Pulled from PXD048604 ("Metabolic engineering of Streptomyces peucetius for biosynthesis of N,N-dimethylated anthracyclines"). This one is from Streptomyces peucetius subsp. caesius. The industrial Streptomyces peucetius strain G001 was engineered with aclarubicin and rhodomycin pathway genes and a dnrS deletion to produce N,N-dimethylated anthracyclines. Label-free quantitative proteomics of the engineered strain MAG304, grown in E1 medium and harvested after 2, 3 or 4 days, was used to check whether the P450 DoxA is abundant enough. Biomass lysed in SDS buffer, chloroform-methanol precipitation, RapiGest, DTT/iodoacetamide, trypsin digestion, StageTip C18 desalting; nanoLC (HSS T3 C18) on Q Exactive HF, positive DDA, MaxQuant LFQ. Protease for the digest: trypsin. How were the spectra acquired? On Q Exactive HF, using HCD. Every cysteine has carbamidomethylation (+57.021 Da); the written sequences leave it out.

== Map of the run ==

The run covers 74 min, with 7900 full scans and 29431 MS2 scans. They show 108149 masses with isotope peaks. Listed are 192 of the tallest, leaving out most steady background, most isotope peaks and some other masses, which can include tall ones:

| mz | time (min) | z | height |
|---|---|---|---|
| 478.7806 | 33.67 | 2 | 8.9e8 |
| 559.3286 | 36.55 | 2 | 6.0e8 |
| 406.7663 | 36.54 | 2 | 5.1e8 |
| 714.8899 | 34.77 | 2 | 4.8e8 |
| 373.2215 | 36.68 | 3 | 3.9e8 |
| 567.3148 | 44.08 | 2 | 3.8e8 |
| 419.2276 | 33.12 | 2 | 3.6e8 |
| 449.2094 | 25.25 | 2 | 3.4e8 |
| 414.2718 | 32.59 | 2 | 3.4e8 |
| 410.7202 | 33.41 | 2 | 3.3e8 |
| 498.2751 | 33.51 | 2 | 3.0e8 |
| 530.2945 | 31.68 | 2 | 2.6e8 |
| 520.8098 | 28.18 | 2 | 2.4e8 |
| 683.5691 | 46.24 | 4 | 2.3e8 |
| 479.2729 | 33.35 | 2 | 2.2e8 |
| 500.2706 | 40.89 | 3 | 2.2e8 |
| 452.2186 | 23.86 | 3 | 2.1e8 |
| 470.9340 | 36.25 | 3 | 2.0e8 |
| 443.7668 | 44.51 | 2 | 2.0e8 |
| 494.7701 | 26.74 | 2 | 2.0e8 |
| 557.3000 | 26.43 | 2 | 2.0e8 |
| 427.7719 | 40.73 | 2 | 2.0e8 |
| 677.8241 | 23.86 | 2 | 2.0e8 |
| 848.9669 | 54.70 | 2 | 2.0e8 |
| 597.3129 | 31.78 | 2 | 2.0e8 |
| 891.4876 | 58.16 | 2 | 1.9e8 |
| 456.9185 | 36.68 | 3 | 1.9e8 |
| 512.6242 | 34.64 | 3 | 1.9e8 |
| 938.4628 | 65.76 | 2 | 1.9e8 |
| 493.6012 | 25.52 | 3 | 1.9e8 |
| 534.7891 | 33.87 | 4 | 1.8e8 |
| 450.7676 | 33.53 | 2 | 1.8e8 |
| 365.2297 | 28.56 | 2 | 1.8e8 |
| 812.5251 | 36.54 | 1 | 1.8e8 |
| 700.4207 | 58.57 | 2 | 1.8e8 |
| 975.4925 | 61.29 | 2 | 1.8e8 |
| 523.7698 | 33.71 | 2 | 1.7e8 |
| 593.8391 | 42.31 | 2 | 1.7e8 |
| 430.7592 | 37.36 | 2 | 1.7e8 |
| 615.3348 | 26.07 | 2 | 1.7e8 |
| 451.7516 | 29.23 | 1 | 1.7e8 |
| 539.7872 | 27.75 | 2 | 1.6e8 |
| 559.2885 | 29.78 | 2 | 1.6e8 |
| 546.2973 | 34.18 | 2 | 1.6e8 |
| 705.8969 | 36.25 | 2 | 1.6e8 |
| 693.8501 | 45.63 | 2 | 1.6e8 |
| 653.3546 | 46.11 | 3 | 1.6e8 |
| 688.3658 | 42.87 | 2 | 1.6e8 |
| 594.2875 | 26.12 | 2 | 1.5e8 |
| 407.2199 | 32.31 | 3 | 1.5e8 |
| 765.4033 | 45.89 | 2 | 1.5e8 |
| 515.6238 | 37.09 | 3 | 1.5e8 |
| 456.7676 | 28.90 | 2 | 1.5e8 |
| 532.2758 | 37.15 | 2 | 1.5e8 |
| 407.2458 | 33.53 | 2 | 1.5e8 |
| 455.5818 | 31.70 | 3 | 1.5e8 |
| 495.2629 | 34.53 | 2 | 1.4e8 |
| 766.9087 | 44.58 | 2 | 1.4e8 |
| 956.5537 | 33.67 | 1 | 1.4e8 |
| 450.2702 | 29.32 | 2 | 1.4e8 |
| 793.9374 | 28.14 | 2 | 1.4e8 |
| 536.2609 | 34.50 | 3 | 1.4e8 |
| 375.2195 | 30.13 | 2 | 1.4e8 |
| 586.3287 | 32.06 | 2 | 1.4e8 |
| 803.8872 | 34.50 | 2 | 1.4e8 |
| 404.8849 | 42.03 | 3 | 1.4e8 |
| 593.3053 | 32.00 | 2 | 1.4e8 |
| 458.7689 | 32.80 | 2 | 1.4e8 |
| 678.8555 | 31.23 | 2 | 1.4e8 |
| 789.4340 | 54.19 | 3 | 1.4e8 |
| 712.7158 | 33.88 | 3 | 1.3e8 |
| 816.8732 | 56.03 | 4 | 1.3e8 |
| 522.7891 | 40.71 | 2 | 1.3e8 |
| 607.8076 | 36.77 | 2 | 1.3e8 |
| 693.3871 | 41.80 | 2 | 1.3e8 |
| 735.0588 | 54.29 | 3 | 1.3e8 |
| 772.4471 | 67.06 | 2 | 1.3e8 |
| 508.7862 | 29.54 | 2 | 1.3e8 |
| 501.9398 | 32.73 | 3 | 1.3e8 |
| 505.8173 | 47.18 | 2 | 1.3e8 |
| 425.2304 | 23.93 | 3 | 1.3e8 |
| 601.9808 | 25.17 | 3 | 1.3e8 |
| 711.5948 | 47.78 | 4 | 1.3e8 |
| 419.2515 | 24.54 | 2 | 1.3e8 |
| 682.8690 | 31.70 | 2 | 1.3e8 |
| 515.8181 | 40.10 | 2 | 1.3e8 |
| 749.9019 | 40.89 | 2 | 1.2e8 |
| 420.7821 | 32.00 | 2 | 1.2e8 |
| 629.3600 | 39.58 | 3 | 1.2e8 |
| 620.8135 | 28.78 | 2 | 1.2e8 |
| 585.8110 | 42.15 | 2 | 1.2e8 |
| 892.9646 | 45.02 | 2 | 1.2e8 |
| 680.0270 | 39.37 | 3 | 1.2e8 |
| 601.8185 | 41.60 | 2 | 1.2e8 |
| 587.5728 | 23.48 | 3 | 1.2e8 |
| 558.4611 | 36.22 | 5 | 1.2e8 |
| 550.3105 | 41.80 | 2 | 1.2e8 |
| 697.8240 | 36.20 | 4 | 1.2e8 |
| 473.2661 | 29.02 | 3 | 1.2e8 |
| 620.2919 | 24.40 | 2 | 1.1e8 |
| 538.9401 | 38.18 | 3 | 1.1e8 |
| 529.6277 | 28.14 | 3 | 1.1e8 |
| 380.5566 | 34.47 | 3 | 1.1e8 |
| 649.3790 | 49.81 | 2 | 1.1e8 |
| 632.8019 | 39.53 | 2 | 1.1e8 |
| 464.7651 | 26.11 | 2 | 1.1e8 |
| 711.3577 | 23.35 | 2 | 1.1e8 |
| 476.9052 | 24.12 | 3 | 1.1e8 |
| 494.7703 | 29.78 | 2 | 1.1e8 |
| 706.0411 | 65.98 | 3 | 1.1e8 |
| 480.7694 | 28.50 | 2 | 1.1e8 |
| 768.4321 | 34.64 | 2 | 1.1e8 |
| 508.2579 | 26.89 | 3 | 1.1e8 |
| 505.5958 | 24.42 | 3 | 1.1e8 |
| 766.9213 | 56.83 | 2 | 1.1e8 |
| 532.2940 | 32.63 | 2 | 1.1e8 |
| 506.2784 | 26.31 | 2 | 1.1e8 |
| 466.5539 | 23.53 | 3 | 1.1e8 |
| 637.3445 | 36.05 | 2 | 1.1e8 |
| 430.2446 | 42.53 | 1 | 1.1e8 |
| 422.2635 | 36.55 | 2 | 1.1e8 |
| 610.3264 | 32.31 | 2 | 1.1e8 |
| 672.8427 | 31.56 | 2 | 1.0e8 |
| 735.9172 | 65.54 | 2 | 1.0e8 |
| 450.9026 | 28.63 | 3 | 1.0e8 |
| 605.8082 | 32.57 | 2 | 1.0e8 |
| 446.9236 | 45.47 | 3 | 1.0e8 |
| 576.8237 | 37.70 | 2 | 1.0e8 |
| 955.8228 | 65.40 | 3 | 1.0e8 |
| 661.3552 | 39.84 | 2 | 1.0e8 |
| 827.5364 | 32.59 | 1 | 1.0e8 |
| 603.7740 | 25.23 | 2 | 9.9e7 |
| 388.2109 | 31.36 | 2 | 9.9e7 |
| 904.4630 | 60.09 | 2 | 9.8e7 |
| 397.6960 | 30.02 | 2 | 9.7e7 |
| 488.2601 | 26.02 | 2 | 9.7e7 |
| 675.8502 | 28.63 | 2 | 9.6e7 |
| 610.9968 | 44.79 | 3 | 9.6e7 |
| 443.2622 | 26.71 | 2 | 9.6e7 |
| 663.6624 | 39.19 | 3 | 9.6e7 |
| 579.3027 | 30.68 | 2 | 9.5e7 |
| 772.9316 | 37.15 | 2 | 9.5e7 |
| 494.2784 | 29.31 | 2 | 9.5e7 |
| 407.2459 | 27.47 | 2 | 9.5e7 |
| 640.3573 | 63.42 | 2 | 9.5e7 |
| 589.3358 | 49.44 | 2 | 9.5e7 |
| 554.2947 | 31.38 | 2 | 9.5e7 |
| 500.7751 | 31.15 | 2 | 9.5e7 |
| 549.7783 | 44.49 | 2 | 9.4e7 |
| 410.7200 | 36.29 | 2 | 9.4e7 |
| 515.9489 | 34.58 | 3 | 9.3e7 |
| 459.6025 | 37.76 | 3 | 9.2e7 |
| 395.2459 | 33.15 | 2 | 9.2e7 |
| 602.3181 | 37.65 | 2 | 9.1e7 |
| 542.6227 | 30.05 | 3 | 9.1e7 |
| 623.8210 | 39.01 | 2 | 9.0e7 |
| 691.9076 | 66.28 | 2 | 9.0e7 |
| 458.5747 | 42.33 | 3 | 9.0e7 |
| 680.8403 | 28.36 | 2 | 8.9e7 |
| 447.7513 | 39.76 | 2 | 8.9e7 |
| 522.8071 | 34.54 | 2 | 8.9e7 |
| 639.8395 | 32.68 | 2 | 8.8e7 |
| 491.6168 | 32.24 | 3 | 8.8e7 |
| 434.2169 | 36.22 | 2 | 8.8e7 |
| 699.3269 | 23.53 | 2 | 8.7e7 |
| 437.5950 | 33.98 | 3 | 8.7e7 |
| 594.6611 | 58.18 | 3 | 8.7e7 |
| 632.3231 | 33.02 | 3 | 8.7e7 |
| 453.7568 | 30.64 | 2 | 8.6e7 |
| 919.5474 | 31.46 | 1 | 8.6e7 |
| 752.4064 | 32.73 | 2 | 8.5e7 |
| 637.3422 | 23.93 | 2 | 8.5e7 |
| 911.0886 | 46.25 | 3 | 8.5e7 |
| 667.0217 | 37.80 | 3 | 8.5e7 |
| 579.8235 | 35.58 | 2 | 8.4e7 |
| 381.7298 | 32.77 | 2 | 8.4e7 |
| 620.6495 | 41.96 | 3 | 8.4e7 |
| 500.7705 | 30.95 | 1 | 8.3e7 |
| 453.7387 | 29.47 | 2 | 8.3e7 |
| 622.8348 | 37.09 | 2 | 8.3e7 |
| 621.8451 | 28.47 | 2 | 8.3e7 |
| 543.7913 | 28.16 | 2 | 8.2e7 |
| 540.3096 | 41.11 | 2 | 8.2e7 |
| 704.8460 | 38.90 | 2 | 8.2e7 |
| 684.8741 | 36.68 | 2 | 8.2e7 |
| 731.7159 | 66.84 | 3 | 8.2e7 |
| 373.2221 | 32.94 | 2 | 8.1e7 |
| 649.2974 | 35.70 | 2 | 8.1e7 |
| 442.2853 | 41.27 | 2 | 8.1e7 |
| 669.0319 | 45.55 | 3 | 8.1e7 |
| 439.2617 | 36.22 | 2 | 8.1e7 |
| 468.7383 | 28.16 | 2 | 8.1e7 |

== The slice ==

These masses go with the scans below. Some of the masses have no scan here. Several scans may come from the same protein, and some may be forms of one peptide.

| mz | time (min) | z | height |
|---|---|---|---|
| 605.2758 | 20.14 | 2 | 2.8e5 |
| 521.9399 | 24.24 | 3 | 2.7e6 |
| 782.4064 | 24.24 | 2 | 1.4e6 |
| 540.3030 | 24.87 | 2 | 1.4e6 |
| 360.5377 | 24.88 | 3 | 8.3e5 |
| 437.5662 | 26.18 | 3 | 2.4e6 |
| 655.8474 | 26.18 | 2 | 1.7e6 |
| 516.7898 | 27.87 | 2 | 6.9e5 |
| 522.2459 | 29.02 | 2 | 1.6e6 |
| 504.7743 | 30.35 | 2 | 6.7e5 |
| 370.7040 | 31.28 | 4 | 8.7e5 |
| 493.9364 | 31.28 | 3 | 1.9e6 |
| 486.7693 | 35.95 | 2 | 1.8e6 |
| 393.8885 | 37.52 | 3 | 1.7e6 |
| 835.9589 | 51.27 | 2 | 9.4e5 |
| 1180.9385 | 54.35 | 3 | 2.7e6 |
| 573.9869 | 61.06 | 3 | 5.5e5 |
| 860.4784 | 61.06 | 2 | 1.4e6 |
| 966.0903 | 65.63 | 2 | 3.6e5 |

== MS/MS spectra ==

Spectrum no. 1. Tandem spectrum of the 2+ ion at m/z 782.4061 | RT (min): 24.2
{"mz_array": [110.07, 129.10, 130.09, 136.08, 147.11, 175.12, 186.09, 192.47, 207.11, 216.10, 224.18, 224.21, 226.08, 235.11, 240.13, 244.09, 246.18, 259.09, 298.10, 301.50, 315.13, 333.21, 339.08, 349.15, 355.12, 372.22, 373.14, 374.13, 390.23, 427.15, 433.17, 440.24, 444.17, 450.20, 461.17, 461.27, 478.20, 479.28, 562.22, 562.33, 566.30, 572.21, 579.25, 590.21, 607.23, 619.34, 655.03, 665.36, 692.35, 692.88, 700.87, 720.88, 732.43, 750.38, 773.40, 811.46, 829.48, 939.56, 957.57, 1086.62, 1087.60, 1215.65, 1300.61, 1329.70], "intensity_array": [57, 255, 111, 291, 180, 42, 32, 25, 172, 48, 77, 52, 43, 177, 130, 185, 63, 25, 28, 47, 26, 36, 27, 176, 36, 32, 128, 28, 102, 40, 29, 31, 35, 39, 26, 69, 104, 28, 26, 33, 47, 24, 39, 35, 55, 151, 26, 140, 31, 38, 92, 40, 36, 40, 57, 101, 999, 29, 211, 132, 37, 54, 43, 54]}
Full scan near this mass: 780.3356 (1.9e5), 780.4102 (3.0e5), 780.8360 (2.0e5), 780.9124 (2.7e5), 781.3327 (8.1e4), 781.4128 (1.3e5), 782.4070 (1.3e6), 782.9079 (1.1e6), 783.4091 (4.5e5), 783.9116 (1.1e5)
Peak identities:
  147.11 y1 +K
  246.18 y2 +V
  333.21 y3 +S
  390.23 y4 +G
  461.27 y5 +A
  562.33 y6 +T
  619.34 y7 +G
  732.43 y8 +L
  829.48 y9 +P
  957.57 y10 +K
  479.28 y10^2
  1086.62 y11 +E
  1215.65 y12 +E
  1329.70 y13 +N
  665.36 y13^2
  700.87 y14^2 +A
  235.11 b2 +YA
  349.15 b3 +N
  478.20 b4 +E
  607.23 b5 +E
  129.10 y1-H2O
  130.09 y1-NH3
  372.22 y4-H2O
  811.46 y9-H2O
  939.56 y10-H2O
  692.35 y14-NH3^2
  461.17 b4-NH3
  590.21 b5-NH3
  1300.61 b13-H2O
  207.11 a2
  450.20 a4
  773.40 parent-H2O^2
  186.09 int AN
  216.10 int AGS
  226.08 int NE-H2O
  244.09 int NE
  259.09 int EE
  315.13 int ANE
  355.12 int NEE-H2O
  373.14 int NEE
  444.17 int ANEE
  136.08 imm(Y)
Hits: {"YANEEKPLGTAGSVK": "high, 99%"}

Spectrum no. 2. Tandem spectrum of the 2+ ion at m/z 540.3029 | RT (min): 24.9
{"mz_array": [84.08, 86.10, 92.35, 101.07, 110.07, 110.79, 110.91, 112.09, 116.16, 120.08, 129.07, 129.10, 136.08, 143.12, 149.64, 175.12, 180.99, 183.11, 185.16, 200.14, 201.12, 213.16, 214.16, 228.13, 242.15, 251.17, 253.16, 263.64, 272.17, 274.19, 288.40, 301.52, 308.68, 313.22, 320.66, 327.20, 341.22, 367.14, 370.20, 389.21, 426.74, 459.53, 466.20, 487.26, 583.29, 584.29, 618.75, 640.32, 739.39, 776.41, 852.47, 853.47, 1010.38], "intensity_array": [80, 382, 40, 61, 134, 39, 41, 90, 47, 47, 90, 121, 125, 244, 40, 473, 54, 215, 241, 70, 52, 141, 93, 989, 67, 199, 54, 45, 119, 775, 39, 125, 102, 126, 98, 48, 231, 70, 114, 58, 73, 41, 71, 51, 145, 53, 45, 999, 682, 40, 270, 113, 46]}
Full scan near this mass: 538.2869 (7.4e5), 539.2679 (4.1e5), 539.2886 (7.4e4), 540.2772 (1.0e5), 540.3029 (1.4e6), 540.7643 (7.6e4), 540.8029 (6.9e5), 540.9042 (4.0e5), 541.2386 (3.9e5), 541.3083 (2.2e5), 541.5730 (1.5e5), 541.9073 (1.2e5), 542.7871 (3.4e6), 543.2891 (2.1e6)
Peak identities:
  175.12 y1 +R
  274.19 y2 +V
  389.21 y3 +D
  583.29 y5 +GH
  640.32 y6 +G
  320.66 y6^2
  739.39 y7 +V
  370.20 y7^2
  852.47 y8 +L
  426.74 y8^2
  129.07 b2 +GA
  228.13 b3 +V
  341.22 b4 +L
  101.07 a2
  200.14 a3
  313.22 a4
  185.16 int VL-CO
  213.16 int VL
  327.20 int LVGG
  367.14 int GGHD
  86.10 imm(L/I)
  110.07 imm(H)
  112.09 imm(R-NH3)
Hits: {"GAVLVGGHDVR": "high, 99%"}
Source protein: ABC transporter ATP-binding protein/permease (OGH68_12480, A0ABY6I5E4)

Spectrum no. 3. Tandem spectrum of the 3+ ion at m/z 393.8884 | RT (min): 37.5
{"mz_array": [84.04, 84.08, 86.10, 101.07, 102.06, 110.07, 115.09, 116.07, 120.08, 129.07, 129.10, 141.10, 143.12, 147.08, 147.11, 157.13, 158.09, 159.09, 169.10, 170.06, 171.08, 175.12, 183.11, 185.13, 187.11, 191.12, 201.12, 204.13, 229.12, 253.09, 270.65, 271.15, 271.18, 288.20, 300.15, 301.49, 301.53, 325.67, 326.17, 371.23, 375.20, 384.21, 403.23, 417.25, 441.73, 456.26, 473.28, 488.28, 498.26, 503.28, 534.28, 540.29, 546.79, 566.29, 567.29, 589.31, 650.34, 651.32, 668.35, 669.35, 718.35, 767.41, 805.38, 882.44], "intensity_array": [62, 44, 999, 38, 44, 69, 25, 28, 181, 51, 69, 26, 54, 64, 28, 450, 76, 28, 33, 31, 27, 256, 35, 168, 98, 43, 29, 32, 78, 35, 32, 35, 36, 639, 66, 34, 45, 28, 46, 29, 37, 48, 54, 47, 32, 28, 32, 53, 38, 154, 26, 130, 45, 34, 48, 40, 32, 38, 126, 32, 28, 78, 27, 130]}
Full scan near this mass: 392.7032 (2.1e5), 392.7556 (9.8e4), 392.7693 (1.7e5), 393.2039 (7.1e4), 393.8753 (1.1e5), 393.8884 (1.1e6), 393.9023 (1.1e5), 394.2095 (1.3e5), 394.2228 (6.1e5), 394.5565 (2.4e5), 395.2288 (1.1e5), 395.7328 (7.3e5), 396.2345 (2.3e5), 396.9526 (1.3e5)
Peak identities:
  175.12 y1 +R
  288.20 y2 +L
  403.23 y3 +D
  540.29 y4 +H
  270.65 y4^2
  668.35 y5 +Q
  767.41 y6 +V
  384.21 y6^2
  882.44 y7 +D
  441.73 y7^2
  498.26 y8^2 +L
  185.13 b2 +LA
  503.28 b9^2
  158.09 y1-NH3
  271.18 y2-NH3
  650.34 y5-H2O
  651.32 y5-NH3
  325.67 y5-H2O^2
  326.17 y5-NH3^2
  157.13 a2
  201.12 int LD-CO
  229.12 int LD
  253.09 int HD
  300.15 int ALD
  84.04 imm(Q-NH3)
  86.10 imm(L/I)
  101.07 imm(Q)
  110.07 imm(H)
Hits: {"LALDVQHDLR": "high, 99%"}
Source protein: ABC transporter ATP-binding protein/permease (OGH68_12480, A0ABY6I5E4)

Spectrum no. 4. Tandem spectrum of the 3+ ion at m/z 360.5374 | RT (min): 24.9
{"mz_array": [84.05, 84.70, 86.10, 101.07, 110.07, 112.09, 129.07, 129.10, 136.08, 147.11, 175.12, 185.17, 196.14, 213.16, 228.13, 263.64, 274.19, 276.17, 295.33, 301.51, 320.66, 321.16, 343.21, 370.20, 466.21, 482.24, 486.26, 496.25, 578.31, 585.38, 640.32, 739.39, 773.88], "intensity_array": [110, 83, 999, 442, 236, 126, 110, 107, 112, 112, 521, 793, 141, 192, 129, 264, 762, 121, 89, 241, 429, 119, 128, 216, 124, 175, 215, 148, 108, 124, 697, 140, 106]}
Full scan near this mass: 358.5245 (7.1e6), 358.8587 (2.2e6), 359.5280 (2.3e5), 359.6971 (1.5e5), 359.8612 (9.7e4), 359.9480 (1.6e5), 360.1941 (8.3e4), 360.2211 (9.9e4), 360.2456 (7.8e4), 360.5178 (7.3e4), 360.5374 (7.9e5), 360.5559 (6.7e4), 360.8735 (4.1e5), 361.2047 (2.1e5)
The same neutral mass as scan 2, in a different charge state and at about the same time. Recurring here: scan 2's b2, b3, y1, y2, y6, y6^2, y7 and y7^2.
Peak identities:
  175.12 y1 +R
  274.19 y2 +V
  263.64 y4^2 +HD
  640.32 y6 +GG
  320.66 y6^2
  739.39 y7 +V
  370.20 y7^2
  129.07 b2 +GA
  228.13 b3 +V
  101.07 a2
  185.17 int VL-CO
  213.16 int VL
  86.10 imm(L/I)
  110.07 imm(H)
  112.09 imm(R-NH3)
Hits: {"GAVLVGGHDVR": "high, 99%"}
Source protein: ABC transporter ATP-binding protein/permease (OGH68_12480, A0ABY6I5E4)

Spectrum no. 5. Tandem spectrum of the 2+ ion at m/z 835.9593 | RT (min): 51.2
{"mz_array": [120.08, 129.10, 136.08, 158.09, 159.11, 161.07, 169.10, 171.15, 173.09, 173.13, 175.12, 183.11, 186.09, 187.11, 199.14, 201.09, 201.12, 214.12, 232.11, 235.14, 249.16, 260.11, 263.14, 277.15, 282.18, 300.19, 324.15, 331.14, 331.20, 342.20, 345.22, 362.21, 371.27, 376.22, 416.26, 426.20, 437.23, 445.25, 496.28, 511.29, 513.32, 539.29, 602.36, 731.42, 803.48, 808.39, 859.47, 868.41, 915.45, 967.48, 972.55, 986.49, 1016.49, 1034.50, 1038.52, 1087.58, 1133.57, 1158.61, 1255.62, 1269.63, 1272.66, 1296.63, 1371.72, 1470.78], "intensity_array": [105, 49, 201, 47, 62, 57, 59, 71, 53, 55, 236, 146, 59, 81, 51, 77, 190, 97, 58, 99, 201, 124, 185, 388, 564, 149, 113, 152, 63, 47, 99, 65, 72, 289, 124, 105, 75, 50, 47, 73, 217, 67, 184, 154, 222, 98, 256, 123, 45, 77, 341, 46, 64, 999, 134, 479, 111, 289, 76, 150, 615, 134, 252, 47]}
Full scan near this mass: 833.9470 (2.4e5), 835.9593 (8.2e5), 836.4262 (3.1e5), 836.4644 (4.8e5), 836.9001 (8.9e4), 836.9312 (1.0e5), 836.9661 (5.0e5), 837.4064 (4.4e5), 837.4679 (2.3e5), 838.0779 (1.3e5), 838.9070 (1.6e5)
Peak identities:
  175.12 y1 +R
  345.22 y3 +GL
  416.26 y4 +A
  602.36 y6 +SV
  859.47 y8 +QE
  972.55 y9 +L
  1087.58 y10 +D
  1158.61 y11 +A
  1272.66 y12 +N
  1371.72 y13 +V
  201.12 b2 +IS
  300.19 b3 +V
  158.09 y1-NH3
  1255.62 y12-NH3
  183.11 b2-H2O
  282.18 b3-H2O
  173.13 a2
  159.11 int SV-CO
  169.10 int SV-H2O
  171.15 int VV-CO
  186.09 int NA
  187.11 int SV
  199.14 int VV
  214.12 int VN
Hits: {"ISVVNADLQESVAGLR": "high, 99%"}
Source protein: ABC transporter ATP-binding protein/permease (OGH68_12480, A0ABY6I5E4)
Probable second peptide in the scan: YLVYVPEGSMTGISR (2+), giving b2 277.15, b3 376.22, y8 808.39, y10 1034.50, y11 1133.57, y12 1296.63

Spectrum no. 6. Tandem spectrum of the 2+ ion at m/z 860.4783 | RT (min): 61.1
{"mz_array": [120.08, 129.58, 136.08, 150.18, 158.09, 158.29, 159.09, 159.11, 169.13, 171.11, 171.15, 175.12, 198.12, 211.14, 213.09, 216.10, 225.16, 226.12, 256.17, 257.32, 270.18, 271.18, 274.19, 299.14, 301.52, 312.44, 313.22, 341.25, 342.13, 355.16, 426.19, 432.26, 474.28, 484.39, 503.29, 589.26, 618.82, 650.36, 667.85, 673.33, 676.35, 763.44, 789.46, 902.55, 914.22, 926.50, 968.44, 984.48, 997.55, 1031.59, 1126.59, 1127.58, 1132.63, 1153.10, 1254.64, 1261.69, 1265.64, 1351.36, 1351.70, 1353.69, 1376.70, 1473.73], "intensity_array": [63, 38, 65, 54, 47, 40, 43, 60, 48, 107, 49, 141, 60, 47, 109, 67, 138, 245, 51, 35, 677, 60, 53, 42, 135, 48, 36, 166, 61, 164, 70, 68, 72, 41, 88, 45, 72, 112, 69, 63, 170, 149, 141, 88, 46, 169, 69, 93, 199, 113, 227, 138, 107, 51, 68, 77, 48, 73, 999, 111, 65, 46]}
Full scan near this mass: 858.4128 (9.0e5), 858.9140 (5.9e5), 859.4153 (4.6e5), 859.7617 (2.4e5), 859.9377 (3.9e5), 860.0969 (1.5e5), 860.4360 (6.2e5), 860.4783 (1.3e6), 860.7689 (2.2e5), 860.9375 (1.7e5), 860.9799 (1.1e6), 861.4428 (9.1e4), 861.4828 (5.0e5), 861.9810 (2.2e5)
Peak identities:
  175.12 y1 +R
  274.19 y2 +V
  432.26 y4 +GT
  503.29 y5 +A
  650.36 y6 +F
  763.44 y7 +L
  926.50 y8 +Y
  997.55 y9 +A
  1126.59 y10 +E
  1254.64 y11 +Q
  1351.70 y12 +P
  676.35 y12^2
  171.11 b2 +LG
  270.18 b3 +V
  158.09 y1-NH3
  618.82 y11-H2O^2
  667.85 y12-NH3^2
  198.12 int PQ-CO
  226.12 int PQ
  256.17 int GVV
  355.16 int PQE
  120.08 imm(F)
  136.08 imm(Y)
Hits: {"LGVVPQEAYLFAGTVR": "high, 99%"}
Source protein: ABC transporter ATP-binding protein/permease (OGH68_12480, A0ABY6I5E4)

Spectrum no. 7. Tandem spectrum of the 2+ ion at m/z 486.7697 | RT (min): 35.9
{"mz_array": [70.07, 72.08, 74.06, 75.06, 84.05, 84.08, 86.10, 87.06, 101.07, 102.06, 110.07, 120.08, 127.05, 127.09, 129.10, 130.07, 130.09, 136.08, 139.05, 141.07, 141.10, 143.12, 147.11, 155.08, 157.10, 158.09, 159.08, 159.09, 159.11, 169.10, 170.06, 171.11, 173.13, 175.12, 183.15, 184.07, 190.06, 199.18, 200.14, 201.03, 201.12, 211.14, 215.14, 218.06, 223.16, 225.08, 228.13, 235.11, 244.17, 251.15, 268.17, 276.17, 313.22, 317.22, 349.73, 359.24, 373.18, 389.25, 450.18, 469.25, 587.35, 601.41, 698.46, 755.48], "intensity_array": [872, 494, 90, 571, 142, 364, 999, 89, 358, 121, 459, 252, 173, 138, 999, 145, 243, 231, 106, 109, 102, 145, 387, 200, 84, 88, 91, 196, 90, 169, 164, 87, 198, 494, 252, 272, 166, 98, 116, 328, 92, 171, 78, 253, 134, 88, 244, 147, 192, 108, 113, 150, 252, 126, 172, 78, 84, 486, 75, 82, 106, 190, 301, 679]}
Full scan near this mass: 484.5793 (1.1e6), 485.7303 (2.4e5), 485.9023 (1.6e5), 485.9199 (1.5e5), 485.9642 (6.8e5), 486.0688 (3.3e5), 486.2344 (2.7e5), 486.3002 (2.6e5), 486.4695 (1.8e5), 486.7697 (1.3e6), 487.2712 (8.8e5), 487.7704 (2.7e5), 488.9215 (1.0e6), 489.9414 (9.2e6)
Peak identities:
  175.12 y1 +R
  276.17 y2 +T
  389.25 y3 +L
  601.41 y5 +LV
  698.46 y6 +P
  349.73 y6^2
  755.48 y7 +G
  218.06 b2 +GC
  158.09 y1-NH3
  190.06 a2
  268.17 int GPL
  70.07 imm(P)
  72.08 imm(V)
  74.06 imm(T)
  86.10 imm(L/I)
Hits: {"GCGPLVLTR": "high, 99%"}
Source protein: 1,4-dihydroxy-6-naphtoate synthase (mqnD, A0ABY6IAI9)

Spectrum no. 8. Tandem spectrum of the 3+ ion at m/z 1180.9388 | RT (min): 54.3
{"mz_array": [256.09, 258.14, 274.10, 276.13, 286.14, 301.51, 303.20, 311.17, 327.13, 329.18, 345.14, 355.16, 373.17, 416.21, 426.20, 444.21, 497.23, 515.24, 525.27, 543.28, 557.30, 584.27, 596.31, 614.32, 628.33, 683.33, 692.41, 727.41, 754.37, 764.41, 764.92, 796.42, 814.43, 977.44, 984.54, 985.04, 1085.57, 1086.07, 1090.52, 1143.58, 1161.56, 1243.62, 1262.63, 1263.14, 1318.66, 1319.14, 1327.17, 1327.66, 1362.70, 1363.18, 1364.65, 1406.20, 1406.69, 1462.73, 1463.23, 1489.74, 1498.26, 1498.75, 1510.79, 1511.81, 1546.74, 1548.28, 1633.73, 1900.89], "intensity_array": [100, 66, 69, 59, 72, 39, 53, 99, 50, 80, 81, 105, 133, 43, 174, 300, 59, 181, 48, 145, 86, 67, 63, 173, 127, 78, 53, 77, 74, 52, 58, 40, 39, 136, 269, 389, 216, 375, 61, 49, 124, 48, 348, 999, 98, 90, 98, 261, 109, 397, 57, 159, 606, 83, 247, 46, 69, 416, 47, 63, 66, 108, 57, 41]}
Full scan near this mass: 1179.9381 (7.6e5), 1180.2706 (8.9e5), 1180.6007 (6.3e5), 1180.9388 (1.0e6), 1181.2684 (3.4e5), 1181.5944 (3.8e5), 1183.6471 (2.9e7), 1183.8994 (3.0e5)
Peak identities:
  692.41 y6
  764.41 y14^2
  984.54 y20^2
  1085.57 y22^2 +SD
  1262.63 y26^2
  1327.17 y27^2 +E
  1362.70 y28^2 +A
  1406.20 y29^2 +S
  1462.73 y30^2 +L
  1498.26 y31^2 +A
  286.14 b3 +AVD
  373.17 b4 +S
  444.21 b5 +A
  543.28 b6 +V
  614.32 b7 +A
  727.41 b8 +L
  814.43 b9 +S
  1546.74 b33^2
  1243.62 y11-NH3
  1510.79 y14-NH3
  1318.66 y27-NH3^2
  1489.74 y31-NH3^2
  355.16 b4-H2O
  426.20 b5-H2O
  525.27 b6-H2O
  596.31 b7-H2O
  796.42 b9-H2O
  258.14 a3
  416.21 a5
  256.09 int DSA-H2O
  274.10 int DSA
  329.18 int SAVA
  345.14 int AADS
  764.92 y14^2 isotope
  985.04 y20^2 isotope
  1086.07 y22^2 isotope
  1263.14 y26^2 isotope
  1406.69 y29^2 isotope
  1463.23 y30^2 isotope
  1498.75 y31^2 isotope
Hits: {"AVDSAVALSAEPAADSDAVAAGAPGLPGREEVFATVR at M+3": "fairly high, 90%"}

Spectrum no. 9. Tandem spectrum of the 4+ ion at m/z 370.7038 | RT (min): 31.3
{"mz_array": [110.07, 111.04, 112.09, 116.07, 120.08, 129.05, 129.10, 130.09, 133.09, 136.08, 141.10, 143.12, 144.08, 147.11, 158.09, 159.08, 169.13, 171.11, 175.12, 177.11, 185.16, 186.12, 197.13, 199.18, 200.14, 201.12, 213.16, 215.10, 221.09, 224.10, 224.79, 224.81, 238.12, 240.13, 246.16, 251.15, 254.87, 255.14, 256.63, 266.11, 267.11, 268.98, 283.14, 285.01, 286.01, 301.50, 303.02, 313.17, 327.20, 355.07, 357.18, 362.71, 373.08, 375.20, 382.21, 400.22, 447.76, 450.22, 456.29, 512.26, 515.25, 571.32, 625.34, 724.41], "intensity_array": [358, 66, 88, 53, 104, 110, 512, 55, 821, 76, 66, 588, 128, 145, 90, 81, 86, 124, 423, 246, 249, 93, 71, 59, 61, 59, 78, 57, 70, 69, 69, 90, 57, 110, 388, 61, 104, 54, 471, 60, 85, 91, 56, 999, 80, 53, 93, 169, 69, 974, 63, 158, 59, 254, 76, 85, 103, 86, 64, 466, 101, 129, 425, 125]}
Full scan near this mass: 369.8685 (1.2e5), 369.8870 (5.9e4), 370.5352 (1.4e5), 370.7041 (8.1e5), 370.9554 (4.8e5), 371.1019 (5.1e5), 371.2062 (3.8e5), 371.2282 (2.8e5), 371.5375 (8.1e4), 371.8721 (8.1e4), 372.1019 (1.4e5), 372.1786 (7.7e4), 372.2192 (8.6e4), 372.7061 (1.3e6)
Peak identities:
  175.12 y1 +R
  246.16 y2 +A
  375.20 y3 +E
  512.26 y4 +H
  256.63 y4^2
  625.34 y5 +I
  313.17 y5^2
  724.41 y6 +V
  362.71 y6^2
  447.76 y8^2 +GL
  400.22 b4
  515.25 b5 +D
  158.09 y1-NH3
  283.14 b3-H2O
  382.21 b4-H2O
  110.07 imm(H)
  112.09 imm(R-NH3)
Hits: {"DGKVDAGLVIHEAR": "high, 99%"}
Source protein: 1,4-dihydroxy-6-naphtoate synthase (mqnD, A0ABY6IAI9)

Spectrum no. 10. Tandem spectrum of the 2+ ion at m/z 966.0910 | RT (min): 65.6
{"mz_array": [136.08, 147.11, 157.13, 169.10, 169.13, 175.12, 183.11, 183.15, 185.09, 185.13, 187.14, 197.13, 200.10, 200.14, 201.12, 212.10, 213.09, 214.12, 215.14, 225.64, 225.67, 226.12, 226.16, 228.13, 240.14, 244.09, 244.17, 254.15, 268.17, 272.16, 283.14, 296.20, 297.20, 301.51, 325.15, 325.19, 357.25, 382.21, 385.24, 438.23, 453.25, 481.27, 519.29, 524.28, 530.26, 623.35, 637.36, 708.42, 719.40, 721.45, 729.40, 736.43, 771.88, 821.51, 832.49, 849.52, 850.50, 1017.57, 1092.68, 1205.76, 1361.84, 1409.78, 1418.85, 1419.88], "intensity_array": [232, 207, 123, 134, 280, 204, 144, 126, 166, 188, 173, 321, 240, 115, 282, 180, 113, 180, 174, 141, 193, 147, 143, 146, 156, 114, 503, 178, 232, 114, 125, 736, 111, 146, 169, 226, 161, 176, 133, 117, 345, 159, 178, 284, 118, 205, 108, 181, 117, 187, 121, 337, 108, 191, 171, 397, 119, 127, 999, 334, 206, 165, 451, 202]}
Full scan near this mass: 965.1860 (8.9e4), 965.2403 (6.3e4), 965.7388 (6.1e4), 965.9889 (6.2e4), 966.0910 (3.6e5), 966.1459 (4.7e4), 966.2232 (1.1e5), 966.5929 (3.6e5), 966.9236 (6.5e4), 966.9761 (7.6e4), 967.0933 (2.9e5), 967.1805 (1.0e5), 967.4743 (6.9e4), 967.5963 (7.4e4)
Peak identities: no assignments
Hits: no reliable match

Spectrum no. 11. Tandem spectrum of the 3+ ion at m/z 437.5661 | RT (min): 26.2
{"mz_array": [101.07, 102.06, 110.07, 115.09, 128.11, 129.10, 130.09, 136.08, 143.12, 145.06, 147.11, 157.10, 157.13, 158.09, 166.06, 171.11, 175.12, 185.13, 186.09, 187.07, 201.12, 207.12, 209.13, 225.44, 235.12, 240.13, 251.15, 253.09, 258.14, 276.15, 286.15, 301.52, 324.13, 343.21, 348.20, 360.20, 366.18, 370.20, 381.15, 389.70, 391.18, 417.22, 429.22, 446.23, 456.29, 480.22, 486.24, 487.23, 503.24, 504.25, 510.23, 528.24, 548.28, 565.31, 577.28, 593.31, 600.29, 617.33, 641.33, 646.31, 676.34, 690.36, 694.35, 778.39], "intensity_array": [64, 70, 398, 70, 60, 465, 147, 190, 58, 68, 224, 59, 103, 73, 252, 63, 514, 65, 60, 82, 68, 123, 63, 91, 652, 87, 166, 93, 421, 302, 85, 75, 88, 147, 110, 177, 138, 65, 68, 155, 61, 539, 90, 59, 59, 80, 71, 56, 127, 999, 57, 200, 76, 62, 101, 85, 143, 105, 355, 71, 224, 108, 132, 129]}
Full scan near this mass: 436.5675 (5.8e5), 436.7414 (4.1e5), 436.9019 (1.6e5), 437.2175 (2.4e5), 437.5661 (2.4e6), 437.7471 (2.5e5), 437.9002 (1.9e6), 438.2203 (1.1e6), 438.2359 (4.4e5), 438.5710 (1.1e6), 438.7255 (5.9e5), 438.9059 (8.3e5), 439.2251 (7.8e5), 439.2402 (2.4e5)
Peak identities:
  175.12 y1 +R
  360.20 y3 +GQ
  417.22 y4 +G
  504.25 y5 +S
  617.33 y6 +L
  157.10 b2 +VG
  480.22 b5 +EHG
  593.31 b6 +L
  694.35 b7 +T
  158.09 y1-NH3
  286.15 y2-NH3
  486.24 y5-H2O
  487.23 y5-NH3
  676.34 b7-H2O
  129.10 a2
  258.14 a3
  565.31 a6
  143.12 int GL-CO
  145.06 int SG
  171.11 int GL
  186.09 int GQ
  187.07 int GE
  201.12 int LS
  324.13 int GEH
  381.15 int GEHG
  101.07 imm(Q)
  102.06 imm(E)
  110.07 imm(H)
Hits: {"VGEHGLTLSGGQR": "high, 99%"}
Source protein: ABC transporter ATP-binding protein/permease (OGH68_12480, A0ABY6I5E4)

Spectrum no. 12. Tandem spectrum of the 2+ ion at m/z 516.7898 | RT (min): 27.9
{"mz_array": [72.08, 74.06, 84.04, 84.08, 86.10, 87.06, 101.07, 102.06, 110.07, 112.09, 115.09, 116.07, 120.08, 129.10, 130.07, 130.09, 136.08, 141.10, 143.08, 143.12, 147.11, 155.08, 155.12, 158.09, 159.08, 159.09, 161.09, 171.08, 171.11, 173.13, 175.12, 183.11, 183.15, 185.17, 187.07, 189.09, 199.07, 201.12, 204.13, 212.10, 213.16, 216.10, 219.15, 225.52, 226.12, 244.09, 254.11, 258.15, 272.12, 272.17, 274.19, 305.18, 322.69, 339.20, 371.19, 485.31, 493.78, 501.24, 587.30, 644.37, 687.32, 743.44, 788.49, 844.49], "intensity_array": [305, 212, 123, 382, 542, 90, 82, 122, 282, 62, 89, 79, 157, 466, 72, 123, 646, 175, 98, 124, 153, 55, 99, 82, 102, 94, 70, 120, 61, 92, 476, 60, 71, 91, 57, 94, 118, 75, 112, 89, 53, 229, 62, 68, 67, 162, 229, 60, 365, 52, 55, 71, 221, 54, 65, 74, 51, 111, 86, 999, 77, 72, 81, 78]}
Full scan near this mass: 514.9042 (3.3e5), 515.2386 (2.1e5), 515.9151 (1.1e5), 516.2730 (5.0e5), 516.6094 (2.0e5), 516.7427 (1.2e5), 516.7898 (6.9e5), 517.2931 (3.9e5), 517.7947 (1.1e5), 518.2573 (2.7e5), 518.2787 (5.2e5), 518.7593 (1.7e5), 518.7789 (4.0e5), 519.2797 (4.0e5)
Peak identities:
  175.12 y1 +R
  644.37 y6
  322.69 y6^2
  743.44 y7 +V
  844.49 y8 +T
  189.09 b2 +TS
  158.09 y1-NH3
  171.08 b2-H2O
  272.12 b3-H2O
  371.19 b4-H2O
  74.06 a1
  161.09 a2
  72.08 imm(V)
  86.10 imm(L/I)
  112.09 imm(R-NH3)
Hits: {"TSTVPASLTR": "fairly high, 90%"}
Source protein: HAD family phosphatase (OGH68_06930, A0ABY6I2M2)

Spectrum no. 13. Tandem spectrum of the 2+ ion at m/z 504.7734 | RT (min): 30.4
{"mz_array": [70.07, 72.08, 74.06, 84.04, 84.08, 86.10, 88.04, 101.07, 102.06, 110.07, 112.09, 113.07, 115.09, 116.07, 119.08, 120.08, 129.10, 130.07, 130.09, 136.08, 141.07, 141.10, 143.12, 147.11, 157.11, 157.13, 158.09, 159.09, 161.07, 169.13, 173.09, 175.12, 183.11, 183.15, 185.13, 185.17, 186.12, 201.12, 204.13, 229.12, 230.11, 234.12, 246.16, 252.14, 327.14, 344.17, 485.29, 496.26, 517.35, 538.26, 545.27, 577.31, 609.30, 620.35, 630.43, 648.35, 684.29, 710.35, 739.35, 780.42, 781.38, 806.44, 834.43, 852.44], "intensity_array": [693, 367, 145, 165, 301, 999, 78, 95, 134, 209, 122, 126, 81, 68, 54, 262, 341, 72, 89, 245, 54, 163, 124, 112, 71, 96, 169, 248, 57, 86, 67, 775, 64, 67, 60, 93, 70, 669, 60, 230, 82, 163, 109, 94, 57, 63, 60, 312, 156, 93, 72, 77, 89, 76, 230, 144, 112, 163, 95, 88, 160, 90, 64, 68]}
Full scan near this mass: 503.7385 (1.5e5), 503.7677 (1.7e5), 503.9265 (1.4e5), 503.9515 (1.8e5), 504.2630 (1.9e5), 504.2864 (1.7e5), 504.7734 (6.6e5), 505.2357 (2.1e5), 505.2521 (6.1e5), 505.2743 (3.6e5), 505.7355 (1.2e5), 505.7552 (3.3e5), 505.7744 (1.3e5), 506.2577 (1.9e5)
Peak identities:
  175.12 y1 +R
  739.35 y6
  852.44 y7 +L
  577.31 b5
  648.35 b6 +A
  834.43 b7 +W
  157.11 y1-H2O
  158.09 y1-NH3
  344.17 y2-NH3
  620.35 a6
  806.44 a7
  496.26 parent-NH3^2
  86.10 imm(L/I)
  112.09 imm(R-NH3)
  136.08 imm(Y)
  159.09 imm(W)
Hits: {"RLSGYAWR": "high, 98%"}
Source protein: ABC transporter ATP-binding protein/permease (OGH68_12480, A0ABY6I5E4)

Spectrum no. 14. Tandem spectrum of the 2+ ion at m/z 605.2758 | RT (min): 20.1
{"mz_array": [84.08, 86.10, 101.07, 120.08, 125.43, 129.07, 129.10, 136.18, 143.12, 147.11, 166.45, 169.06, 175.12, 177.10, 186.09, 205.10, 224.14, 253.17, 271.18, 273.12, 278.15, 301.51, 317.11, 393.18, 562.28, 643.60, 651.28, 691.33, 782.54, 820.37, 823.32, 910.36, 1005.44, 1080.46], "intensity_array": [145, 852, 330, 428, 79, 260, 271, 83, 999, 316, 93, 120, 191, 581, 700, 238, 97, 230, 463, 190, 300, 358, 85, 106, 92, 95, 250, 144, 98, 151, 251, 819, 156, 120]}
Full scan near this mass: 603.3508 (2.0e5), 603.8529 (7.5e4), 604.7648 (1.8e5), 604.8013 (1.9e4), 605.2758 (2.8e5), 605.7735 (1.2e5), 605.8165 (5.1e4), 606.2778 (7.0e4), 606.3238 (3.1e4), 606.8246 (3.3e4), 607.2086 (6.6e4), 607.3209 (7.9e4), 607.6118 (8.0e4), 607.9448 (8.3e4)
Peak identities:
  147.11 y1 +K
  562.28 y5
  691.33 y6 +E
  820.37 y7 +E
  1005.44 y9 +GQ
  205.10 b2 +GF
  129.10 y1-H2O
  177.10 a2
  84.08 imm(K-NH3)
  101.07 imm(Q)
  120.08 imm(F)
Hits: {"GFGQEEQETGK": "fairly high, 90%"}
Source protein: ABC transporter ATP-binding protein/permease (OGH68_12480, A0ABY6I5E4)

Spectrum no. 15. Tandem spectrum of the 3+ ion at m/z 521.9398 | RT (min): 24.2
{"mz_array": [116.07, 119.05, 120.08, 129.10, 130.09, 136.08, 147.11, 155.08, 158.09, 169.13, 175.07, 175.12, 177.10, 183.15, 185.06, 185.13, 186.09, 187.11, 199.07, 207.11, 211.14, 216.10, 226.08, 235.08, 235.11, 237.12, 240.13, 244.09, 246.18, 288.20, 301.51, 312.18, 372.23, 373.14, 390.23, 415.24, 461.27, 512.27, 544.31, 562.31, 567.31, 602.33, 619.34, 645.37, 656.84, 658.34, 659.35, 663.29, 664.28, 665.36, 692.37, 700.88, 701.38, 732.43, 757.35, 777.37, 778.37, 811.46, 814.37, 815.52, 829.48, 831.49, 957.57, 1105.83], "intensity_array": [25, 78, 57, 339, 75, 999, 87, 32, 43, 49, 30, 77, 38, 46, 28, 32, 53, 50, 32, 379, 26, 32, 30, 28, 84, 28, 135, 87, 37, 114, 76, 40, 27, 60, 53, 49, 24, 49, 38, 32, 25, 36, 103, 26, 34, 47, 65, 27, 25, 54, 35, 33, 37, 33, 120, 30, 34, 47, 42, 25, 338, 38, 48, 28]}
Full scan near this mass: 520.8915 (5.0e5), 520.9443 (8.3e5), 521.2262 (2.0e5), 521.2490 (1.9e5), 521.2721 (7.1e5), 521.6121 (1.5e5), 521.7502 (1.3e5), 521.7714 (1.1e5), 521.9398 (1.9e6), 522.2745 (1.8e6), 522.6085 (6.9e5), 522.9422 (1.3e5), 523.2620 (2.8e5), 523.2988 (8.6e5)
The same neutral mass as scan 1, at another charge and at about the same time. Shared peaks include scan 1's y5, y6, y7, y8, y9, y10, y13^2 and y14^2.
Peak identities:
  147.11 y1 +K
  246.18 y2 +V
  390.23 y4 +GS
  461.27 y5 +A
  562.31 y6 +T
  619.34 y7 +G
  732.43 y8 +L
  829.48 y9 +P
  415.24 y9^2
  957.57 y10 +K
  665.36 y13^2 +NEE
  700.88 y14^2 +A
  235.11 b2 +YA
  129.10 y1-H2O
  130.09 y1-NH3
  372.23 y4-H2O
  187.11 y4-NH3^2
  544.31 y6-H2O
  602.33 y7-NH3
  811.46 y9-H2O
  656.84 y13-NH3^2
  692.37 y14-NH3^2
  814.37 b7-H2O
  207.11 a2
  158.09 int AN-CO
  183.15 int PL-CO
  186.09 int AN
  211.14 int PL
  216.10 int AGS
  226.08 int NE-H2O
  244.09 int NE
  373.14 int NEE
  136.08 imm(Y)
  701.38 y14^2 isotope
Hits: {"YANEEKPLGTAGSVK": "high, 99%"}

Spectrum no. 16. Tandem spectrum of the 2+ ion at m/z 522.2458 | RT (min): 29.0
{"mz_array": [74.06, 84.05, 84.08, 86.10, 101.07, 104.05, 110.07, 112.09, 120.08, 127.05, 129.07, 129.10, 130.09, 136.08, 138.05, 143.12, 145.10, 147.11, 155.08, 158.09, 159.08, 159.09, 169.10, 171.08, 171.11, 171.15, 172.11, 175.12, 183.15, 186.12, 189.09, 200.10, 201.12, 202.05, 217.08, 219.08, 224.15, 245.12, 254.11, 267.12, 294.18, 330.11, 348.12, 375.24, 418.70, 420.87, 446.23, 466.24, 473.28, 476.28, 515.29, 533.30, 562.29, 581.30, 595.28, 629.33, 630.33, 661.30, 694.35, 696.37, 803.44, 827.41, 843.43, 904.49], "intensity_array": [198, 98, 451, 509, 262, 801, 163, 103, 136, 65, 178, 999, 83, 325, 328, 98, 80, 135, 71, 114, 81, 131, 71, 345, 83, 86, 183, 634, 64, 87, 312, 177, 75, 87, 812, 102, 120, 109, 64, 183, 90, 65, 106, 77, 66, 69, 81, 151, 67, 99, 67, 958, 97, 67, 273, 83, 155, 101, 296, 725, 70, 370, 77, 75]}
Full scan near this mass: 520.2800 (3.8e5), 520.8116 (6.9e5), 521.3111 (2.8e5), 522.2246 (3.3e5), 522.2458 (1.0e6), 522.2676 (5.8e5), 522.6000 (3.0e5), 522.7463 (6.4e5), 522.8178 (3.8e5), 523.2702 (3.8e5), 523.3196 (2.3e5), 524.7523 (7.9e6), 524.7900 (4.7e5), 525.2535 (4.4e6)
Peak identities:
  175.12 y1 +R
  375.24 y3 +IS
  476.28 y4 +T
  533.30 y5 +G
  696.37 y6 +Y
  827.41 y7 +M
  217.08 b2 +TD
  348.12 b3 +M
  158.09 y1-NH3
  245.12 y2-NH3
  515.29 y5-H2O
  330.11 b3-H2O
  74.06 a1
  189.09 a2
  159.08 int GT
  201.12 int IS
  86.10 imm(L/I)
  104.05 imm(M)
  112.09 imm(R-NH3)
  136.08 imm(Y)
Hits: {"TDMYGTISR": "high, 99%"}
Source protein: ABC transporter ATP-binding protein/permease (OGH68_12480, A0ABY6I5E4)

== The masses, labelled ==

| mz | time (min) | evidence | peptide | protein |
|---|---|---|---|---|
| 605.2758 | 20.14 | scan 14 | GFGQEEQETGK | ABC transporter ATP-binding protein/permease (A0ABY6I5E4) |
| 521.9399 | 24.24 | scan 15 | YANEEKPLGTAGSVK | - |
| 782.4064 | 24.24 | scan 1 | YANEEKPLGTAGSVK | - |
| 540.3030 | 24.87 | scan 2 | GAVLVGGHDVR | ABC transporter ATP-binding protein/permease (A0ABY6I5E4) |
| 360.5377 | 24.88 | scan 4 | GAVLVGGHDVR | ABC transporter ATP-binding protein/permease (A0ABY6I5E4) |
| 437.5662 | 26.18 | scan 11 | VGEHGLTLSGGQR | ABC transporter ATP-binding protein/permease (A0ABY6I5E4) |
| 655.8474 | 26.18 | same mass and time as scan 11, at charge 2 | VGEHGLTLSGGQR | ABC transporter ATP-binding protein/permease (A0ABY6I5E4) |
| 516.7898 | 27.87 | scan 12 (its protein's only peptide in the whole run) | TSTVPASLTR | HAD family phosphatase (A0ABY6I2M2) (rests on one peptide) |
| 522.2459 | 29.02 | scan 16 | TDMYGTISR | ABC transporter ATP-binding protein/permease (A0ABY6I5E4) |
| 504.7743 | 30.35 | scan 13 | RLSGYAWR | ABC transporter ATP-binding protein/permease (A0ABY6I5E4) |
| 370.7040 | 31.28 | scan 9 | DGKVDAGLVIHEAR | mqnD |
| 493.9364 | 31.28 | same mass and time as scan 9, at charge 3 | DGKVDAGLVIHEAR | mqnD |
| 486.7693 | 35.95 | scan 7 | GCGPLVLTR | mqnD |
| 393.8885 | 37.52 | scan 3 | LALDVQHDLR | ABC transporter ATP-binding protein/permease (A0ABY6I5E4) |
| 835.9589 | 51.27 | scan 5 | ISVVNADLQESVAGLR | ABC transporter ATP-binding protein/permease (A0ABY6I5E4) |
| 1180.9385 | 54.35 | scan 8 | AVDSAVALSAEPAADSDAVAAGAPGLPGREEVFATVR at M+3 | - |
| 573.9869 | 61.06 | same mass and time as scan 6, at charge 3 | LGVVPQEAYLFAGTVR | ABC transporter ATP-binding protein/permease (A0ABY6I5E4) |
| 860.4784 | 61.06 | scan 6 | LGVVPQEAYLFAGTVR | ABC transporter ATP-binding protein/permease (A0ABY6I5E4) |
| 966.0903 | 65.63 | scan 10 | unassigned | - |

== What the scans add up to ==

- Scans 2, 3, 4, 5, 6, 11, 13, 14 and 16: 8 peptides of ABC transporter ATP-binding protein/permease (OGH68_12480, A0ABY6I5E4). These scans cover residues 13-20, 89-107, 215-225, 394-404, 469-481, 858-873 and 1078-1093 of its 1253 residues.
- Scans 7 and 9: 2 peptides of 1,4-dihydroxy-6-naphtoate synthase (mqnD, A0ABY6IAI9). These scans cover residues 79-87 and 140-153 of its 279 residues.